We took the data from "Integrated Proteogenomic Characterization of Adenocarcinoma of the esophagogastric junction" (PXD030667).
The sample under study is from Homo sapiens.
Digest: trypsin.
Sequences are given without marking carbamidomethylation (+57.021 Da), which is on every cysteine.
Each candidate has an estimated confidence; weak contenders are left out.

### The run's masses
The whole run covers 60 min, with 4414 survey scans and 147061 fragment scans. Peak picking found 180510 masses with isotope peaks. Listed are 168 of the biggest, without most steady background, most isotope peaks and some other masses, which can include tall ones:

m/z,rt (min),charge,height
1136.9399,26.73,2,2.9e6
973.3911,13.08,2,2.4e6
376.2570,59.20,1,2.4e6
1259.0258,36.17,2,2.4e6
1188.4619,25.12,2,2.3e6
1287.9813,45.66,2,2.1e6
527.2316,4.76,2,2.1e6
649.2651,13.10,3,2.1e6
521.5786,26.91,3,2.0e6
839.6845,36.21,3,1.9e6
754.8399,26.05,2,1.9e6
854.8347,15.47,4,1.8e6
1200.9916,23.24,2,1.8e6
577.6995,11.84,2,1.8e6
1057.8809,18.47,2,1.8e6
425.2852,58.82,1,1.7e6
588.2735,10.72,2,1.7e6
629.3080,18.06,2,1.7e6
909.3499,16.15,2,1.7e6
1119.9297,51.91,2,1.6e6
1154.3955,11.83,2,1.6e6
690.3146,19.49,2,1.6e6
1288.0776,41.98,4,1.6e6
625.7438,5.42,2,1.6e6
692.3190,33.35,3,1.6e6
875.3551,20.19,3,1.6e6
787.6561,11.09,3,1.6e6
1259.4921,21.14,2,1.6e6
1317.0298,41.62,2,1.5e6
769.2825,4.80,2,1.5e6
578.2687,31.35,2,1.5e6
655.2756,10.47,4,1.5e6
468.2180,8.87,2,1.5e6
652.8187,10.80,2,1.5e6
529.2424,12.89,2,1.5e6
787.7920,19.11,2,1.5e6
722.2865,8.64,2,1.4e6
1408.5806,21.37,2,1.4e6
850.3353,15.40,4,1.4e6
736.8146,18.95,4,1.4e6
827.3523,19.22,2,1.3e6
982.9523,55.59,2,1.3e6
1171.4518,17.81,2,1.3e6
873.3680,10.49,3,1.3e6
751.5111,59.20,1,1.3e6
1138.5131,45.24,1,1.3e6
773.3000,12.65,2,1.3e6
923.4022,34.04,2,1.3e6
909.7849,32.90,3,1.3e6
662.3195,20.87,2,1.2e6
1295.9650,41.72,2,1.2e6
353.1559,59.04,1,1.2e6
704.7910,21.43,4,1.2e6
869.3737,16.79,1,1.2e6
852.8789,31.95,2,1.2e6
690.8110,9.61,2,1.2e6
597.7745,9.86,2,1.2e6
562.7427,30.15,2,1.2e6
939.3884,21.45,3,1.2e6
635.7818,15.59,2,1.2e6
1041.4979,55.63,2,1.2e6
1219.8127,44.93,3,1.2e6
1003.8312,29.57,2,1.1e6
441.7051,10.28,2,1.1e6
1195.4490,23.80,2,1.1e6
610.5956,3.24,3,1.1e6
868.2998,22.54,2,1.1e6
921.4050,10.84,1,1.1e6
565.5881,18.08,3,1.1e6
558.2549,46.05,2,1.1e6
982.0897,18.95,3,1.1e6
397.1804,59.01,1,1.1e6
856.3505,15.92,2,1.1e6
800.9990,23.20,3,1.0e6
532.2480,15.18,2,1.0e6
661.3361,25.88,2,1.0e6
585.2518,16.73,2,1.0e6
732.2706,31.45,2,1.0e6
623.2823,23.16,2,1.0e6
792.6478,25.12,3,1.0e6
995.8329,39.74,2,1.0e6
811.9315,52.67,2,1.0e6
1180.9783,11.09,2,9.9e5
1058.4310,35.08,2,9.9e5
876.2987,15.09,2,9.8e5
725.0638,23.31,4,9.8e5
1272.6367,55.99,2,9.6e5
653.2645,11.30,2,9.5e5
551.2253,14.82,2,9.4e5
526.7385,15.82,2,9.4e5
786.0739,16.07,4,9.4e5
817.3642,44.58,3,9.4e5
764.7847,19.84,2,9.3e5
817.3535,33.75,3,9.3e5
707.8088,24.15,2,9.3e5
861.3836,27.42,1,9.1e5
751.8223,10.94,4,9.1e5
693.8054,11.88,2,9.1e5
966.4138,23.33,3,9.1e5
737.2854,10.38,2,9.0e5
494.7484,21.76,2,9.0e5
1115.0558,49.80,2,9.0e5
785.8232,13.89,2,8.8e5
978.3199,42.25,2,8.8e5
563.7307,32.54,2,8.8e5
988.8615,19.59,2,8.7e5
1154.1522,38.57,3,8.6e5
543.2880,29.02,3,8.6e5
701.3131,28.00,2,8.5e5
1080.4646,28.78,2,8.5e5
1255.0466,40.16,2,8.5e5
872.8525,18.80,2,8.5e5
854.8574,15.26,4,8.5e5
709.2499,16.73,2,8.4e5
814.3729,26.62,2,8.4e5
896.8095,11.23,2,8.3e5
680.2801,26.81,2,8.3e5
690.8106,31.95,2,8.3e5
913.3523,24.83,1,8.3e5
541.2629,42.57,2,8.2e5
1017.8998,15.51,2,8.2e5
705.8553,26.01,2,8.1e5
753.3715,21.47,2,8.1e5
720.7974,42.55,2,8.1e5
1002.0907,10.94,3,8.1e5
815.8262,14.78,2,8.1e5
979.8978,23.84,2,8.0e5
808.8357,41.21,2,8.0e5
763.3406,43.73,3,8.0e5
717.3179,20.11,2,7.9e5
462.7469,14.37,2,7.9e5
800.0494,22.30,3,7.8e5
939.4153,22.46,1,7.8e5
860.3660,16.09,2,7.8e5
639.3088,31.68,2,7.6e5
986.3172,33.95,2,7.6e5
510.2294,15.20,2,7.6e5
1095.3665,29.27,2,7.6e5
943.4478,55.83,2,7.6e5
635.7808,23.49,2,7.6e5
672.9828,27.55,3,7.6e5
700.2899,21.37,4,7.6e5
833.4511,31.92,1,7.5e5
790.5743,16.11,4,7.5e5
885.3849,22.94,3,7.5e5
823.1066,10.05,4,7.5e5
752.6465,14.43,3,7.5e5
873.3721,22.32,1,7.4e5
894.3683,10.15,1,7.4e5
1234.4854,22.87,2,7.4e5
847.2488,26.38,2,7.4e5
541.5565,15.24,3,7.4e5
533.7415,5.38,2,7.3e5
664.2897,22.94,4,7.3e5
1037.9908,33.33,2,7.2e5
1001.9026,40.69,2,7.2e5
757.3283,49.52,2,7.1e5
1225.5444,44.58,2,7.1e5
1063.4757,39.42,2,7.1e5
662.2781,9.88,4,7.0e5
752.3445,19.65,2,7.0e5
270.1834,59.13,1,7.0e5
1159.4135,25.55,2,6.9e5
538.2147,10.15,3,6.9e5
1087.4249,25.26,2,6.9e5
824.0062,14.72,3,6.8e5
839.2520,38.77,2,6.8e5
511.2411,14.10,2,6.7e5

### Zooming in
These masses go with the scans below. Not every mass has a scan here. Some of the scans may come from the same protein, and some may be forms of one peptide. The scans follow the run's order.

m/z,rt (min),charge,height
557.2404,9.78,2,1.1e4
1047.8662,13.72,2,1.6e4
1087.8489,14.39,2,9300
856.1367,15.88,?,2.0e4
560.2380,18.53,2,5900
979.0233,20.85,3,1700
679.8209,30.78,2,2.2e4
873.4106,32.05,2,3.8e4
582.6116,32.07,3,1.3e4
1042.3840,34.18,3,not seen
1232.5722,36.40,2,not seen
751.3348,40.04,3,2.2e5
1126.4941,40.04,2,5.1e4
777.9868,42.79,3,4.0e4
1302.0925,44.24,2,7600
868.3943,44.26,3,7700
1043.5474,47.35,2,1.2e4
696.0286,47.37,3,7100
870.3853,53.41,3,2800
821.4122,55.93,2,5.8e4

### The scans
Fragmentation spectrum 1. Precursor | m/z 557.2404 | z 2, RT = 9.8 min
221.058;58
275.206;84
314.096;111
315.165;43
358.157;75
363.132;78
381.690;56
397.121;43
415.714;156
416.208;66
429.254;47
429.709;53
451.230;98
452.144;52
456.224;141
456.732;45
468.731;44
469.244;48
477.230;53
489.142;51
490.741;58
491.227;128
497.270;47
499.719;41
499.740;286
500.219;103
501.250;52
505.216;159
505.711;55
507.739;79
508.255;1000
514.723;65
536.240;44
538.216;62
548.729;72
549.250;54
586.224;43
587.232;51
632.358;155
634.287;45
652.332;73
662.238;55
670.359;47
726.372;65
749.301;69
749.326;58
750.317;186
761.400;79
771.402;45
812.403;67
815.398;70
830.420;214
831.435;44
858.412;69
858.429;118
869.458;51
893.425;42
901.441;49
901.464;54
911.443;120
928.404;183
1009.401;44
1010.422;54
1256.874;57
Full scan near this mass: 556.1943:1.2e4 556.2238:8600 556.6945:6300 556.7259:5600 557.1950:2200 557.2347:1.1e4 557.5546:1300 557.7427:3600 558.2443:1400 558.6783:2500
Leading candidate: NAS[Phospho]EDEIKK
Assignment confidence: very strong
Protein: DnaJ homolog subfamily C member 7 (DNAJC7, Q99615)
Peaks accounted for:
* 508.255 = parent-98(2+)
* 830.420 = y7-98
* 928.404 = y7
* 415.714 = y7-98(2+)
* 632.358 = y5
* 500.219 = y8(2+)
* 451.230 = y8-98(2+)
* 275.206 = y2
* 761.400 = y6
* 358.157 = DEI internal
* 548.729 = parent-17(2+)
* 901.464 = y8-98

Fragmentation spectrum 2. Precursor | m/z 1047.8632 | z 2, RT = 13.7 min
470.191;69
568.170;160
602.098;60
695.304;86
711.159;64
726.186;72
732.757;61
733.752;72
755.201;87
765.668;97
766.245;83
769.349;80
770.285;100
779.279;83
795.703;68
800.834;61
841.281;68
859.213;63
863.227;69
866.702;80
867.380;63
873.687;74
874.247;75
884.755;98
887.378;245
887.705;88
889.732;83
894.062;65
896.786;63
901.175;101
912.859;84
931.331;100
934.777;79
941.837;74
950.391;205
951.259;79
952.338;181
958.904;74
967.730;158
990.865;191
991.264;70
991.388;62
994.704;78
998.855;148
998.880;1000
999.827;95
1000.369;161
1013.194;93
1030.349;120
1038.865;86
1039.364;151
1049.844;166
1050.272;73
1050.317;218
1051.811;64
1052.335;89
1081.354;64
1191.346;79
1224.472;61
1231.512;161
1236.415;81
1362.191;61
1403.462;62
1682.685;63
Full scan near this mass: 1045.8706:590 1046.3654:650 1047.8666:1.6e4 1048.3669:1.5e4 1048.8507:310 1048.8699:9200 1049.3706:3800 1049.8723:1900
Leading candidate: RES[Phospho]DES[Phospho]GESAPDEGGEGAR
Assignment confidence: strong
Protein: Autophagy-related protein 9A (ATG9A, Q7Z3C6)
Peaks accounted for:
* 998.880 = parent-98(2+)
* 887.378 = y9
* 1231.512 = y13
* 568.170 = b4
* 1039.364 = parent-18(2+)+i
* 1038.865 = parent-18(2+)
* 766.245 = b6-98
* 1050.272 = b8
* 470.191 = b4-98
* 896.786 = b16(2+)

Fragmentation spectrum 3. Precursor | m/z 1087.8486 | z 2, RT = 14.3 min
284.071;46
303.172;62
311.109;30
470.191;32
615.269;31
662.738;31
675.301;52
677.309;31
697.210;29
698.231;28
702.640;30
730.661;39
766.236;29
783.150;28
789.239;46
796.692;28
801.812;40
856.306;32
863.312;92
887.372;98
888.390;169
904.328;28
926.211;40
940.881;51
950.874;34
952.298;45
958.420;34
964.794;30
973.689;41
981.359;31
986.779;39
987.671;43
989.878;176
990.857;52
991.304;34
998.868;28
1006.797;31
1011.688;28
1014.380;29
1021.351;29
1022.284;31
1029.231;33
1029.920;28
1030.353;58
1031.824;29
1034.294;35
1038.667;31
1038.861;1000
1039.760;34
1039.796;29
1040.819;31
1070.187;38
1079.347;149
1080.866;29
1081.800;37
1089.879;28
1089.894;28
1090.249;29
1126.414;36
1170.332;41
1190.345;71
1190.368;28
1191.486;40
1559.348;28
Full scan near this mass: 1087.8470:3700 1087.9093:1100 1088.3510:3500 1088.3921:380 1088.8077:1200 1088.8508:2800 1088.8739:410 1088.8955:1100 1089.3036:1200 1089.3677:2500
Leading candidate: RES[Phospho]DES[Phospho]GES[Phospho]APDEGGEGAR
Assignment confidence: strong
Protein: Autophagy-related protein 9A (ATG9A, Q7Z3C6)
Peaks accounted for:
* 1038.861 = parent-98(2+)
* 1079.347 = parent-17(2+)
* 887.372 = y9
* 1190.345 = b10-98
* 303.172 = y3
* 675.301 = y7
* 952.298 = b8-98
* 958.420 = y10
* 470.191 = b4-98
* 697.210 = b5
* 766.236 = b6-98

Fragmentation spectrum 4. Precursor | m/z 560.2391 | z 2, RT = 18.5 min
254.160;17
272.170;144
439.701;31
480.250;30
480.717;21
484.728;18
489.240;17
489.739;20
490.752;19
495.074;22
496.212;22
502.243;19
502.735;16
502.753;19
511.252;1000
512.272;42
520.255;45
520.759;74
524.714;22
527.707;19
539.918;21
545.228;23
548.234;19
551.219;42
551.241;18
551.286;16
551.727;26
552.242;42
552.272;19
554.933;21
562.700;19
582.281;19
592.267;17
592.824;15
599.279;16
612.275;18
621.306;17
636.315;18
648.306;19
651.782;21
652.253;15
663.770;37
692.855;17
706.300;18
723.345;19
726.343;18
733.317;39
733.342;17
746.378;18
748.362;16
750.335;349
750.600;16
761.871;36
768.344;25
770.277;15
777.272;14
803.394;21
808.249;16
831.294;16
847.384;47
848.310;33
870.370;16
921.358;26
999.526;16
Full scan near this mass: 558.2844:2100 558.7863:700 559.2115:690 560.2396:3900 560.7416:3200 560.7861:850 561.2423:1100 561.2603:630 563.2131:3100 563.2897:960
Leading candidate: none found

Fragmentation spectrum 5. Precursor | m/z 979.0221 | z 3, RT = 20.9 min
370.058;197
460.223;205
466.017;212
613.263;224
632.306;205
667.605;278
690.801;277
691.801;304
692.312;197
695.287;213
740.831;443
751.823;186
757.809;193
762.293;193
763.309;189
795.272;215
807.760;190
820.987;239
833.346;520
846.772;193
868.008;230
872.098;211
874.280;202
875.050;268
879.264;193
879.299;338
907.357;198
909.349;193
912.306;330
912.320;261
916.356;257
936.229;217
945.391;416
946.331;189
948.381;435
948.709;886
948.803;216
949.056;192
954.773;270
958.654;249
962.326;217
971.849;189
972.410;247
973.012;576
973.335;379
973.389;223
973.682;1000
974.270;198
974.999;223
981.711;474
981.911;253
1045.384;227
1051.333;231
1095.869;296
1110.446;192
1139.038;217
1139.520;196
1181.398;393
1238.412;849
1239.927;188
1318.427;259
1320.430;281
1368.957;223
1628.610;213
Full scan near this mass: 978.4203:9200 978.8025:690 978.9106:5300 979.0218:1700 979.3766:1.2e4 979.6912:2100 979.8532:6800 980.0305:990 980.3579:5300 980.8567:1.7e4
Leading candidate: SLVCNGDSDCDEDSADEDRCEDSER
Assignment confidence: weak
Protein: Complement component C7 (C7, P10643), if the peptide is right
Peaks accounted for:
* 1238.412 = y21(2+)
* 973.012 = parent-18(3+)
* 833.346 = b8
* 948.381 = b9
* 1181.398 = y20(2+)
* 973.335 = parent-17(3+)
* 879.299 = y22(3+)
* 912.320 = y23(3+)
* 1318.427 = y22(2+)
* 460.223 = b4

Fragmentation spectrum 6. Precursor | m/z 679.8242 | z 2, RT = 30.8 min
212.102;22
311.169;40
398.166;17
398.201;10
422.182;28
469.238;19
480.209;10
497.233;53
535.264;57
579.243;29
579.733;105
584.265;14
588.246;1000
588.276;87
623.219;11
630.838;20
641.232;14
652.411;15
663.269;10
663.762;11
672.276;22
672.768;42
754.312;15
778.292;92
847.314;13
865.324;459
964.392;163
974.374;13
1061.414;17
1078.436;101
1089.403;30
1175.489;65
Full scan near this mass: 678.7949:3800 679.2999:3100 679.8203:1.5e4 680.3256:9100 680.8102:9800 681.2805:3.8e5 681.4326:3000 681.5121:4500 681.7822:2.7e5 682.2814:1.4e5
Leading candidate: PGQS[Phospho]EQPAPVLR
Assignment confidence: weak
Protein: Protein FAM83E (FAM83E, Q2M2I3), if the peptide is right
Peaks accounted for:
* 630.838 = parent-98(2+)
* 652.411 = y6

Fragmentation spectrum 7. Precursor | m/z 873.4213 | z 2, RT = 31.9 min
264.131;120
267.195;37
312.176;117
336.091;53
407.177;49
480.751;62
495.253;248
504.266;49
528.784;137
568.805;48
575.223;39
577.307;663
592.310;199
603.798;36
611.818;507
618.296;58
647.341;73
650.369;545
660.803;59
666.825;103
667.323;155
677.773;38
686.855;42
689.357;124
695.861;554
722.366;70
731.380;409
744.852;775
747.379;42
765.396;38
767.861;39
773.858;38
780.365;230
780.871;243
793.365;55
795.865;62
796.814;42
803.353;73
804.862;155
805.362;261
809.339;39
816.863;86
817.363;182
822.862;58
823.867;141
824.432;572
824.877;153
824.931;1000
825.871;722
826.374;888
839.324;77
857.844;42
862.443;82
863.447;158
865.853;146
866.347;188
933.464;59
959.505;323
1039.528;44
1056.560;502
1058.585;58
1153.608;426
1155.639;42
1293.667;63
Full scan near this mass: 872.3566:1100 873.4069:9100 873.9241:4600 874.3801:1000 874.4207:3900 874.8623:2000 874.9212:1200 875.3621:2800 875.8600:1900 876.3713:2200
Leading candidate: SVAPAS[Phospho]PPPPDGPLAHR
Assignment confidence: very strong
Protein: Protein FAM83E (FAM83E, Q2M2I3)
Peaks accounted for:
* 824.931 = parent-98(2+)+i
* 744.852 = y14(2+)
* 577.307 = y11(2+)
* 824.432 = parent-98(2+)
* 695.861 = y14-98(2+)
* 650.369 = y6
* 611.818 = y12-98(2+)
* 1056.560 = y10
* 1153.608 = y11
* 731.380 = y15-98(2+)
* 959.505 = y9
* 495.253 = b6-98
* 780.871 = y15(2+)+i
* 780.365 = y15(2+)
* 592.310 = b7-98
* 528.784 = y10(2+)
* 689.357 = b8-98
* 312.176 = y2
* 862.443 = y8
* 647.341 = y13-98(2+)
* 1293.667 = y13-98
* 660.803 = y12(2+)
* 336.091 = PAS[Phospho] internal
* 568.805 = y11-17(2+)
* 1039.528 = y10-17
* 747.379 = y7-18
* 575.223 = b6-18
* 765.396 = y7

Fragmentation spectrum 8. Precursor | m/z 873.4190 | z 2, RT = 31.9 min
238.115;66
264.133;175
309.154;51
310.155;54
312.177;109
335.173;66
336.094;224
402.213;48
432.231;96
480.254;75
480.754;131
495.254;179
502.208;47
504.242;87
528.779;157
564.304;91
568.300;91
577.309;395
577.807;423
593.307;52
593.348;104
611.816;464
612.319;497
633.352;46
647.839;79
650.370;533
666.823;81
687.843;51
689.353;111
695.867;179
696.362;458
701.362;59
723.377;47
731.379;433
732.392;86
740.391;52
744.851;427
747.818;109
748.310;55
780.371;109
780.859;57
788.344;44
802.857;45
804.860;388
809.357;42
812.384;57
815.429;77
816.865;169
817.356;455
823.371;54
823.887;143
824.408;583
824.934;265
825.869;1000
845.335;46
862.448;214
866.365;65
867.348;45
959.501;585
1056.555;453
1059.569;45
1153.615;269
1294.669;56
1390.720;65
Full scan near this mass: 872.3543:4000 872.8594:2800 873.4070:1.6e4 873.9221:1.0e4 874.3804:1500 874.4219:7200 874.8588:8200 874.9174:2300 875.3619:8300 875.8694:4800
Same precursor as scan 7 and at about the same time. Recurring here: that scan's y8, y9, y10, y10(2+), y11, y11(2+), y14(2+) and y15(2+).
Leading candidate: SVAPAS[Phospho]PPPPDGPLAHR
Assignment confidence: very strong
Protein: Protein FAM83E (FAM83E, Q2M2I3)
Peaks accounted for:
* 959.501 = y9
* 650.370 = y6
* 612.319 = y12-98(2+)+i
* 611.816 = y12-98(2+)
* 1056.555 = y10
* 731.379 = y15-98(2+)
* 744.851 = y14(2+)
* 577.807 = y11(2+)+i
* 577.309 = y11(2+)
* 1153.615 = y11
* 336.094 = PAS[Phospho] internal
* 862.448 = y8
* 495.254 = b6-98
* 695.867 = y14-98(2+)
* 528.779 = y10(2+)
* 689.353 = b8-98
* 780.371 = y15(2+)
* 312.177 = y2
* 593.348 = y5
* 568.300 = y11-18(2+)
* 504.242 = PPPPD internal
* 480.254 = y9(2+)
* 1390.720 = y14-98

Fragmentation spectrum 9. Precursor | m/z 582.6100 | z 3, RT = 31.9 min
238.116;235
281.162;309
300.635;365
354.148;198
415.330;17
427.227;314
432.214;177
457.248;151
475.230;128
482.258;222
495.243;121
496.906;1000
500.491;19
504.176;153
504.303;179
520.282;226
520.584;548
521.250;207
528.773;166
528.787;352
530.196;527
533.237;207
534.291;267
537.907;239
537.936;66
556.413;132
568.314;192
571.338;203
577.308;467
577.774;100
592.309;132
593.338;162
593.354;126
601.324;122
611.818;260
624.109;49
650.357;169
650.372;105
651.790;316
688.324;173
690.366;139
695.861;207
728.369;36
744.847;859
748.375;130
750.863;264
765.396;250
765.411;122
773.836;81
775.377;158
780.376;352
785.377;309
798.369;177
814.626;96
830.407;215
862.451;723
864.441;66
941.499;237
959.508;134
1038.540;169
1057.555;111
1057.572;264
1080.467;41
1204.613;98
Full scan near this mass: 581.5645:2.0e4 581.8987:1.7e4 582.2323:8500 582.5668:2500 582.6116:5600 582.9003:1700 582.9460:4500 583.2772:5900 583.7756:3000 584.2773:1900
Same neutral mass as scan 8, in a different charge state and at about the same time. Shared peaks include scan 8's y5, y6, y8, y9, y10(2+), y11(2+), y14(2+) and y15(2+).
Leading candidate: SVAPAS[Phospho]PPPPDGPLAHR
Assignment confidence: very strong
Protein: Protein FAM83E (FAM83E, Q2M2I3)
Peaks accounted for:
* 496.906 = y14(3+)
* 744.847 = y14(2+)
* 862.451 = y8
* 520.584 = y15(3+)
* 530.196 = PAS[Phospho]PP internal
* 577.308 = y11(2+)
* 528.787 = y10(2+)
* 780.376 = y15(2+)
* 611.818 = y12-98(2+)
* 765.396 = y7
* 941.499 = y9-18
* 695.861 = y14-98(2+)
* 568.314 = y11-18(2+)
* 1038.540 = y10-18
* 959.508 = y9
* 592.309 = b7-98
* 748.375 = y7-17
* 593.354 = y5
* 650.372 = y6

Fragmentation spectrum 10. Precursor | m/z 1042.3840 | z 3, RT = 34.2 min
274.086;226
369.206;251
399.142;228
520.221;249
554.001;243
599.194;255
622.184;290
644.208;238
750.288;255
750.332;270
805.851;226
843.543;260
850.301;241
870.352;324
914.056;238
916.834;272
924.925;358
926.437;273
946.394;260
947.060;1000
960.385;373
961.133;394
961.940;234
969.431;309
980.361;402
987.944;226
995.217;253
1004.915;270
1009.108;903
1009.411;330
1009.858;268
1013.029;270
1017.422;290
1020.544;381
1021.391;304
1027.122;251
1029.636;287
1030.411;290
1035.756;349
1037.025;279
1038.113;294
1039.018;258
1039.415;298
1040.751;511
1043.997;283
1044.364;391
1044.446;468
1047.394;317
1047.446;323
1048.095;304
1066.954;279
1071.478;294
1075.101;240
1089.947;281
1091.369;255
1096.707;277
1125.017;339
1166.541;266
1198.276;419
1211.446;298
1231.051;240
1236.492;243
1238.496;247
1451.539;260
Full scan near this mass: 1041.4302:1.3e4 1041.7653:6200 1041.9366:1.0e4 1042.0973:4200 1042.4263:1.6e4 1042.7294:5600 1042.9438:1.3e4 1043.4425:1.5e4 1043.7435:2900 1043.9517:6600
Leading candidate: unassigned

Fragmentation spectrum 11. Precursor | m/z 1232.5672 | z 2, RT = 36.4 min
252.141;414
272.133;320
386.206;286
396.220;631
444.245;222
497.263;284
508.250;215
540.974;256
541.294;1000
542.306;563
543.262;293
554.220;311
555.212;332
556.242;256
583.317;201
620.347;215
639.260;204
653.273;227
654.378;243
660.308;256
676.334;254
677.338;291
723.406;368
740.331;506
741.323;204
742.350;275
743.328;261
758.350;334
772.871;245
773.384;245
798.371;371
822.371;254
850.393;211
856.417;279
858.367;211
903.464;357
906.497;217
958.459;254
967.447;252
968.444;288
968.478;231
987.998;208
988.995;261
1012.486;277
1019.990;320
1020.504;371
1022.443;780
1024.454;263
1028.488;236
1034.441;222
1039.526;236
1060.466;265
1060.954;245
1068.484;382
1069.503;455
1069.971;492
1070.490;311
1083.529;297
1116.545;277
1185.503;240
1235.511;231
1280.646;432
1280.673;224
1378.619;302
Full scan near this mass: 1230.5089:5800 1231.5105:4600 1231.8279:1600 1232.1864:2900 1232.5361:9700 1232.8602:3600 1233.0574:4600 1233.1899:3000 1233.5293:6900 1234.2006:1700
Leading candidate: LSQPGQLM[Oxidation]SQPSTASNS[Phospho]LPEPAK
Assignment confidence: moderate
Alternatives: LSQPGQLM[Oxidation]SQPSTAS[Phospho]NSLPEPAK, very weak
Too few site-determining ions to place the modification firmly.
Protein: Inhibitor of nuclear factor kappa-B kinase subunit beta (IKBKB, O14920)
Peaks accounted for under the best match:
* 541.294 = y5
* 1022.443 = y9
* 396.220 = PGQL internal
* 1069.503 = b10-17
* 1280.646 = y13-98
* 1068.484 = y20(2+)
* 723.406 = y7-98
* 1378.619 = y13
* 1083.529 = y21-98(2+)
* 958.459 = b9
* 654.378 = y6
* 444.245 = y4

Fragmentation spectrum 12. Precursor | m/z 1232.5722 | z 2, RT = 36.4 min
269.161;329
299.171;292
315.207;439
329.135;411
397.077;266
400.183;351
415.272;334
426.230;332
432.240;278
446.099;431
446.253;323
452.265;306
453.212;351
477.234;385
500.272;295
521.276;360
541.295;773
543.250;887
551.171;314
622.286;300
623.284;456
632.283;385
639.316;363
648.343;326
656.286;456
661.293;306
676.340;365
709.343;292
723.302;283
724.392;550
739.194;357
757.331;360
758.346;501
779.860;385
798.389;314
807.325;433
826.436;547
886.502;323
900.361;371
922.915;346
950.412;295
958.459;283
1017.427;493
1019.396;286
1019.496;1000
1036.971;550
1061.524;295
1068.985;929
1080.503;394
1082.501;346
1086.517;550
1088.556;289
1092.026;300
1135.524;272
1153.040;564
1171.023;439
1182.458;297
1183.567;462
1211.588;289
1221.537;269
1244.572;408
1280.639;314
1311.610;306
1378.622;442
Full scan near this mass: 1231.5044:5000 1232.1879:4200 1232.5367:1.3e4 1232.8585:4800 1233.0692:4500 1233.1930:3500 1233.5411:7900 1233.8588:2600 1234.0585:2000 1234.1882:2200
Leading candidate: LSQPGQLM[Oxidation]SQPSTASNS[Phospho]LPEPAK
Assignment confidence: weak
Alternatives: LSQPGQLM[Oxidation]SQPSTAS[Phospho]NSLPEPAK, very weak; LSQPGQLM[Oxidation]SQPST[Phospho]ASNSLPEPAK, very weak
Too few site-determining ions to place the modification firmly.
Protein: Inhibitor of nuclear factor kappa-B kinase subunit beta (IKBKB, O14920)
Peaks accounted for under the best match:
* 1019.496 = y20-98(2+)
* 541.295 = y5
* 724.392 = b7
* 1086.517 = b10
* 1183.567 = b11
* 1378.622 = y13
* 632.283 = y12-18(2+)
* 400.183 = SQPS internal
* 426.230 = b4
* 1280.639 = y13-98
* 299.171 = GQL internal
* 958.459 = b9

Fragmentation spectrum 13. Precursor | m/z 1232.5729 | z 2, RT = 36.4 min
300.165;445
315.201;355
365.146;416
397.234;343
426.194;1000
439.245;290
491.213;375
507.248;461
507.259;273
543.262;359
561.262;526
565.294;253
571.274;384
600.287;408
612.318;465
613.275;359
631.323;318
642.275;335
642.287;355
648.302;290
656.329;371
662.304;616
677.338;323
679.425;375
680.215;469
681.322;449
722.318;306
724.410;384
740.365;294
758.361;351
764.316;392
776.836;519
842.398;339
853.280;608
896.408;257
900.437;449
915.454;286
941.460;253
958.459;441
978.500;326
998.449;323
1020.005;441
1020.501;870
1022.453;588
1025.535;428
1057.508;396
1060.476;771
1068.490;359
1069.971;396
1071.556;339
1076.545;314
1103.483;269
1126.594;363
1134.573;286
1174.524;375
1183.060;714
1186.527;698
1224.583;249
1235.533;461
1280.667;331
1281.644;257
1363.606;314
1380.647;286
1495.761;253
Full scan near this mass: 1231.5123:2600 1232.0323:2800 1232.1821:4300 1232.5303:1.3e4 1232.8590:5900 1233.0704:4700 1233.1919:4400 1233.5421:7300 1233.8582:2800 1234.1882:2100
Leading candidate: LSQPGQLM[Oxidation]SQPSTASNS[Phospho]LPEPAK
Assignment confidence: moderate
Alternatives: VSSFYAKGTYGLSCQRDPNTGR, very weak; LSQPGQLM[Oxidation]SQPSTAS[Phospho]NSLPEPAK, very weak
Protein: Inhibitor of nuclear factor kappa-B kinase subunit beta (IKBKB, O14920), if the peptide is right
Peaks accounted for under the best match:
* 1022.453 = y9
* 958.459 = b9
* 724.410 = b7
* 1068.490 = y20(2+)
* 315.201 = y3
* 1280.667 = y13-98
* 1495.761 = y15-98

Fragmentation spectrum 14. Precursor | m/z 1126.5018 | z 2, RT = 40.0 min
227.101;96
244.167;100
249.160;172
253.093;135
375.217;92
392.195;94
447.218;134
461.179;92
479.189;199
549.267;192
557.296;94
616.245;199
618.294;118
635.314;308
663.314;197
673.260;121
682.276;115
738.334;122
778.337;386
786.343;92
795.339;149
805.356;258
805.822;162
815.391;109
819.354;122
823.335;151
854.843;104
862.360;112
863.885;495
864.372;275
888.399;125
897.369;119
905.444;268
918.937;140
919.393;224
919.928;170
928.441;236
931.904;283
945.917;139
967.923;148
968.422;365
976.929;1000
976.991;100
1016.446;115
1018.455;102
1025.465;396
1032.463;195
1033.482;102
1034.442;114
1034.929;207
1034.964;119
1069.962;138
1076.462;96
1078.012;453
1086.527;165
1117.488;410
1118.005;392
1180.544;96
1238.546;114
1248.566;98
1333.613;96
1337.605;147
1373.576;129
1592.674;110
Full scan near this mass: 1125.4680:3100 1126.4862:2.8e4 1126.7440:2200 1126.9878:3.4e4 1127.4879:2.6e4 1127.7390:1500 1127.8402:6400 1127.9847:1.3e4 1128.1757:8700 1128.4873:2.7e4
Leading candidate: IADPEHDHTGFLTEY[Phospho]VATR
Assignment confidence: very strong
Protein: Mitogen-activated protein kinase 3 (MAPK3, P27361)
Peaks accounted for:
* 976.929 = y16(2+)
* 863.885 = y14(2+)
* 1117.488 = parent-18(2+)
* 1118.005 = parent-17(2+)
* 778.337 = b7
* 968.422 = y16-17(2+)
* 635.314 = a6
* 919.393 = y7
* 479.189 = DPEH internal
* 616.245 = PEHDH internal
* 663.314 = b6
* 1032.463 = y8
* 967.923 = y16-18(2+)
* 1337.605 = y11
* 1069.962 = y18(2+)
* 1016.446 = b9
* 1034.442 = y17(2+)
* 1333.613 = b12
* 786.343 = y13-18(2+)

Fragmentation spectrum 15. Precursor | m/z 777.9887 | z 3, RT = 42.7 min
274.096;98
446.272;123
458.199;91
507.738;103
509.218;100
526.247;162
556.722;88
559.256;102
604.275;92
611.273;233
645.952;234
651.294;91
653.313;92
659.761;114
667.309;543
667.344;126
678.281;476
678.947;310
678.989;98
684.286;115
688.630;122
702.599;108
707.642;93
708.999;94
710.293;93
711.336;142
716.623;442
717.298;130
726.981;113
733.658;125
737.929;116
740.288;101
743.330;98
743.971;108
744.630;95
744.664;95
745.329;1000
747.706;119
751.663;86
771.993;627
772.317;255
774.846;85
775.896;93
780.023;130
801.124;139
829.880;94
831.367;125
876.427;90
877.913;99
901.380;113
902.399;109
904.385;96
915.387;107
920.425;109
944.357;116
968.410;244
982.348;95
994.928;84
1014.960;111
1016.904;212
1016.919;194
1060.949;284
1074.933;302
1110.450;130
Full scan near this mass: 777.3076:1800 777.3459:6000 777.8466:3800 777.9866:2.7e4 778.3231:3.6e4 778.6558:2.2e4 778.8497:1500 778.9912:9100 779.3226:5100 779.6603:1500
Leading candidate: IADPEHDHTGFLT[Phospho]EY[Phospho]VATR
Assignment confidence: moderate
Alternatives: IADPEHDHTGFLTEY[Phospho]VAT[Phospho]R, very weak
Too few site-determining ions to place the modification firmly.
Protein: Mitogen-activated protein kinase 3 (MAPK3, P27361)
Peaks accounted for under the best match:
* 745.329 = parent-98(3+)
* 771.993 = parent-18(3+)
* 667.309 = b12(2+)
* 1060.949 = y18-98(2+)
* 772.317 = parent-17(3+)
* 1016.919 = y16(2+)
* 526.247 = b5
* 446.272 = y4
* 901.380 = y7-98
* 915.387 = b8
* 507.738 = y8-98(2+)
* 458.199 = b8(2+)
* 556.722 = y8(2+)

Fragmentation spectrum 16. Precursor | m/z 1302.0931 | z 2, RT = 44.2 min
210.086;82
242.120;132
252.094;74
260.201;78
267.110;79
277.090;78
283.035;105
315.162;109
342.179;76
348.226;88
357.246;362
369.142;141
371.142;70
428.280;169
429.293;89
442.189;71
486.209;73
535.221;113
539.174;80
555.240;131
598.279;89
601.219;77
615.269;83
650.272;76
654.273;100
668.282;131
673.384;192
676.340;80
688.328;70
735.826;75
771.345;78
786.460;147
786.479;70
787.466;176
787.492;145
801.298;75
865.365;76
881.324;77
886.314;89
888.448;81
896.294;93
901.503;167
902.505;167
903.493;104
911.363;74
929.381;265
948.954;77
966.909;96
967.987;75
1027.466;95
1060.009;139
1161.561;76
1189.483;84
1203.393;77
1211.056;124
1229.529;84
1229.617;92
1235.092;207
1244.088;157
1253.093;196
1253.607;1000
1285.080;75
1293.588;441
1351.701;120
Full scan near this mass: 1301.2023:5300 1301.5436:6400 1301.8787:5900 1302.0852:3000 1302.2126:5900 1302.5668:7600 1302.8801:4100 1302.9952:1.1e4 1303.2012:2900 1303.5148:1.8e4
Leading candidate: S[Phospho]PSDVSASESPQHDVVDLGSTAPLK
Assignment confidence: weak
Alternatives: SPSDVSASES[Phospho]PQHDVVDLGSTAPLK, very weak
Too few site-determining ions to place the modification firmly.
Protein: Transmembrane protein 102 (TMEM102, Q8N9M5), if the peptide is right
Peaks accounted for under the best match:
* 1293.588 = parent-17(2+)
* 357.246 = y3
* 929.381 = b10-98
* 1253.093 = parent-98(2+)
* 673.384 = y7
* 428.280 = y4
* 902.505 = y9+i
* 901.503 = y9
* 369.142 = b4-98
* 555.240 = b6-98
* 1351.701 = y13
* 888.448 = y17-17(2+)
* 676.340 = PQHDVV internal
* 260.201 = y2
* 1161.561 = y23-17(2+)
* 442.189 = ESPQ internal
* 786.479 = y8

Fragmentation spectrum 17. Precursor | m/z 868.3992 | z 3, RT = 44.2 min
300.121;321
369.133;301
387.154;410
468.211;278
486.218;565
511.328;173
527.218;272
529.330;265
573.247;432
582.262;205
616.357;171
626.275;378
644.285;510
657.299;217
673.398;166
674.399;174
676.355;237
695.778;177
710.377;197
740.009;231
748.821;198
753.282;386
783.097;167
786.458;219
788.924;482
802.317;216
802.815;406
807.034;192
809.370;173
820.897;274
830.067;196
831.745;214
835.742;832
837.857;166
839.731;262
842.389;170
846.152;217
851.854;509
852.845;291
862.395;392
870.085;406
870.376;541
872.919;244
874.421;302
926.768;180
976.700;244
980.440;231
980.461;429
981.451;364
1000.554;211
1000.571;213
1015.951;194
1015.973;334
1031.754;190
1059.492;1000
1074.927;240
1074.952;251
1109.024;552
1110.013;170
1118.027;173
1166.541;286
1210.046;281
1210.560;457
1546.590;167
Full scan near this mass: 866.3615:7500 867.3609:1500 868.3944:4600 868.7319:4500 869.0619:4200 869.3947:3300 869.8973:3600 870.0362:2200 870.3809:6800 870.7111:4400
Leading candidate: SPSDVSASES[Phospho]PQHDVVDLGSTAPLK
Assignment confidence: strong
Alternatives: SPSDVSAS[Phospho]ESPQHDVVDLGSTAPLK, very weak
Too few site-determining ions to place the modification firmly.
Protein: Transmembrane protein 102 (TMEM102, Q8N9M5)
Peaks accounted for under the best match:
* 1059.492 = y20(2+)
* 835.742 = parent-98(3+)
* 486.218 = b5
* 1109.024 = y21(2+)
* 644.285 = b7
* 851.854 = b16(2+)
* 788.924 = y15(2+)
* 573.247 = b6
* 980.461 = y18(2+)
* 387.154 = b4
* 802.815 = b15(2+)+i
* 862.395 = parent-18(3+)
* 626.275 = b7-18
* 1015.973 = y19(2+)
* 300.121 = PSD internal
* 369.133 = b4-18
* 1166.541 = y22(2+)
* 1210.046 = y23(2+)
* 468.211 = b5-18
* 529.330 = y5
* 676.355 = y13(2+)
* 786.458 = y8
* 802.317 = b15(2+)
* 1000.571 = y10
* 807.034 = y23(3+)
* 511.328 = y5-18
* 616.357 = y6
* 673.398 = y7

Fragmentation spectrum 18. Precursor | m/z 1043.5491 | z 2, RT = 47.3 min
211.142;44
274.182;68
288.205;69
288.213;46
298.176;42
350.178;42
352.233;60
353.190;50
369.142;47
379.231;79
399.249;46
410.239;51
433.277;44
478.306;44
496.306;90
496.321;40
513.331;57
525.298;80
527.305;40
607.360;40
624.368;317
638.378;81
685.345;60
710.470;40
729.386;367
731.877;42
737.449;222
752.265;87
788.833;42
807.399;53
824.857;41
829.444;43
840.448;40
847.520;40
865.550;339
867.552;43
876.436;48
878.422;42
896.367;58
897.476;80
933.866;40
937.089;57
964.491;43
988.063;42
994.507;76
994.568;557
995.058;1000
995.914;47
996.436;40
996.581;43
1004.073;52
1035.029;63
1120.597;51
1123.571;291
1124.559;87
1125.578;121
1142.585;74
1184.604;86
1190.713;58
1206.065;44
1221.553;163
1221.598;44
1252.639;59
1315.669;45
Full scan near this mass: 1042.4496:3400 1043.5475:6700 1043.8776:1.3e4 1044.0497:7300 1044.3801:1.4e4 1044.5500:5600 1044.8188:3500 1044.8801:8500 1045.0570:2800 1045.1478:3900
Leading candidate: VPLSVQLKPEVS[Phospho]PTQDIR
Assignment confidence: strong
Protein: RanBP-type and C3HC4-type zinc finger-containing protein 1 (RBCK1, Q9BYM8)
Peaks accounted for:
* 994.568 = parent-98(2+)
* 729.386 = y6
* 865.550 = b8
* 624.368 = b6
* 1123.571 = y10-98
* 737.449 = b7
* 1221.553 = y10
* 496.306 = b5
* 897.476 = y8-98
* 379.231 = b4-18
* 288.205 = y2
* 1035.029 = parent-17(2+)
* 1190.713 = b11
* 211.142 = PL internal
* 478.306 = b5-18
* 731.877 = y12(2+)
* 298.176 = PLS internal

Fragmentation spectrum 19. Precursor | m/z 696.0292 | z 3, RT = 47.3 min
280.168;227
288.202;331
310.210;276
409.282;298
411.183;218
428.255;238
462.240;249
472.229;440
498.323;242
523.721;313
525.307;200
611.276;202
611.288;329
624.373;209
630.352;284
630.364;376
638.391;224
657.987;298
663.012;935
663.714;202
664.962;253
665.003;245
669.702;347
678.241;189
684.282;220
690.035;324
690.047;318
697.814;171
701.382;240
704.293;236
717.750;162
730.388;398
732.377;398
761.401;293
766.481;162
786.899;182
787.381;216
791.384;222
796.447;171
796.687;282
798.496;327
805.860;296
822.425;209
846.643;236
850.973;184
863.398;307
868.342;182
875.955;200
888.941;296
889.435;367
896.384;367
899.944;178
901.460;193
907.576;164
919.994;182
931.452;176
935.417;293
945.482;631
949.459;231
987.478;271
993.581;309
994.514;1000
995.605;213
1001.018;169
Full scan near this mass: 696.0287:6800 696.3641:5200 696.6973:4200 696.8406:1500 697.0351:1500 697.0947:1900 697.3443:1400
Leading candidate: VPLSVQLKPEVS[Phospho]PTQDIR
Assignment confidence: strong
Alternatives: VPLSVQLKPEVSPT[Phospho]QDIR, very weak
Too few site-determining ions to place the modification firmly.
Protein: RanBP-type and C3HC4-type zinc finger-containing protein 1 (RBCK1, Q9BYM8)
Peaks accounted for under the best match:
* 663.012 = y17(3+)
* 945.482 = y16(2+)
* 630.364 = b12-98(2+)
* 889.435 = y15(2+)+i
* 896.384 = y7
* 288.202 = y2
* 690.035 = parent-18(3+)
* 888.941 = y15(2+)
* 310.210 = b3
* 787.381 = y13-17(2+)
* 624.373 = b6
* 611.276 = y10(2+)
* 850.973 = b16-98(2+)
* 786.899 = y13-18(2+)
* 899.944 = b16(2+)
* 796.447 = y14-98(2+)

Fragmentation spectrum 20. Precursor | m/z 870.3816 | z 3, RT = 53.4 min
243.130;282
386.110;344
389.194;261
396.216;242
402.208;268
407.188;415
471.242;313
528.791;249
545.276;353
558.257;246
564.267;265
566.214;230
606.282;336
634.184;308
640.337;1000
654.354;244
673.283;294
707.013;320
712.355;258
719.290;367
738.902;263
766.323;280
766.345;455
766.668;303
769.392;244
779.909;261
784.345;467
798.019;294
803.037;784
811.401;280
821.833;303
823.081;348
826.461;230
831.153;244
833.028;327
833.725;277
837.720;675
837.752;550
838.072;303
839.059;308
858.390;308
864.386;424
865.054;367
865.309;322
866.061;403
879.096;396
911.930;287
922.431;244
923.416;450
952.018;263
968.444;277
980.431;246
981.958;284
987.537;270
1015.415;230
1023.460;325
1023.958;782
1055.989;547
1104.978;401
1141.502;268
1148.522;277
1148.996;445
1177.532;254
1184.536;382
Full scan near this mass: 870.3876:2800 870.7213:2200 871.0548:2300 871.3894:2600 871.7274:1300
Leading candidate: LEASYSDS[Phospho]PPGEEDLLVHVAEGSK
Assignment confidence: weak
Alternatives: LEASYSDSPPGEEDLLVHVAEGS[Phospho]K, very weak
Too few site-determining ions to place the modification firmly.
Protein: Autophagy-related protein 9A (ATG9A, Q7Z3C6), if the peptide is right
Peaks accounted for under the best match:
* 640.337 = y12-17(2+)
* 1023.958 = y19(2+)+i
* 837.720 = parent-98(3+)
* 1055.989 = y20-98(2+)
* 864.386 = parent-18(3+)
* 1104.978 = y20(2+)
* 1023.460 = y19(2+)
* 471.242 = EDLL internal
* 243.130 = b2
* 766.323 = b7
* 1148.522 = y21(2+)
* 564.267 = b5
* 922.431 = y17(2+)

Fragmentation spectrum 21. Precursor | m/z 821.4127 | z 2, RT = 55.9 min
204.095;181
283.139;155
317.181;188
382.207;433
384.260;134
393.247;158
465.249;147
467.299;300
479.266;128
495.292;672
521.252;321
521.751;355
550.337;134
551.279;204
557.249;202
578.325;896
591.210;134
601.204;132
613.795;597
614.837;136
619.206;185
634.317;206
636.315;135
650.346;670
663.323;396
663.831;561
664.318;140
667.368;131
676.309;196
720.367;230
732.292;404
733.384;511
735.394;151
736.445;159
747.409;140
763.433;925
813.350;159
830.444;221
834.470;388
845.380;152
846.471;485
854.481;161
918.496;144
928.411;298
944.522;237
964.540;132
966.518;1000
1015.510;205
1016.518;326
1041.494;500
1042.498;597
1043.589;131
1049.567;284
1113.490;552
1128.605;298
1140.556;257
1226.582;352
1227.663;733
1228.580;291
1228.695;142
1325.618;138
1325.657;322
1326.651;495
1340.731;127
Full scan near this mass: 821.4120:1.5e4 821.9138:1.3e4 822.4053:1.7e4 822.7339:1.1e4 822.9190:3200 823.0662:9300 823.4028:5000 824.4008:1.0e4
Leading candidate: unassigned

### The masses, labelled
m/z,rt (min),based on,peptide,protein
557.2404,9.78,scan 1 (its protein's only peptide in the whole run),NAS[Phospho]EDEIKK,DNAJC7 (rests on one peptide)
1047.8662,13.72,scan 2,RES[Phospho]DES[Phospho]GESAPDEGGEGAR,ATG9A
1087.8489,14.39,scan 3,RES[Phospho]DES[Phospho]GES[Phospho]APDEGGEGAR,ATG9A
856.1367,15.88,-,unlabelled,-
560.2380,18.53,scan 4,unlabelled,-
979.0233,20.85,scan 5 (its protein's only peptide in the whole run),SLVCNGDSDCDEDSADEDRCEDSER (uncertain),"C7, if the peptide is right (rests on one peptide)"
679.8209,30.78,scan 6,PGQS[Phospho]EQPAPVLR (uncertain),"FAM83E, if the peptide is right"
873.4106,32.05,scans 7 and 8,SVAPAS[Phospho]PPPPDGPLAHR,FAM83E
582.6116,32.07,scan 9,SVAPAS[Phospho]PPPPDGPLAHR,FAM83E
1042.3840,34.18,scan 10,unlabelled,-
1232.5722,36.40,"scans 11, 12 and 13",LSQPGQLM[Oxidation]SQPSTASNS[Phospho]LPEPAK (site uncertain),IKBKB
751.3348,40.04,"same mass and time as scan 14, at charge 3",IADPEHDHTGFLTEY[Phospho]VATR,MAPK3
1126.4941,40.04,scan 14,IADPEHDHTGFLTEY[Phospho]VATR,MAPK3
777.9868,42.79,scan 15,IADPEHDHTGFLT[Phospho]EY[Phospho]VATR (site uncertain),MAPK3
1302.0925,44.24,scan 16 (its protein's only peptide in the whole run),S[Phospho]PSDVSASESPQHDVVDLGSTAPLK (uncertain),"TMEM102, if the peptide is right (rests on one peptide)"
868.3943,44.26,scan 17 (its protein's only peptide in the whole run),SPSDVSASES[Phospho]PQHDVVDLGSTAPLK (site uncertain),TMEM102 (rests on one peptide)
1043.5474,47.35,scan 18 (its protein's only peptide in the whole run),VPLSVQLKPEVS[Phospho]PTQDIR,RBCK1 (rests on one peptide)
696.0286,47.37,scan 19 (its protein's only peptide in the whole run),VPLSVQLKPEVS[Phospho]PTQDIR (site uncertain),RBCK1 (rests on one peptide)
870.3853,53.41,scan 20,LEASYSDS[Phospho]PPGEEDLLVHVAEGSK (only a guess),"ATG9A, if the peptide is right"
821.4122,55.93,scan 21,unlabelled,-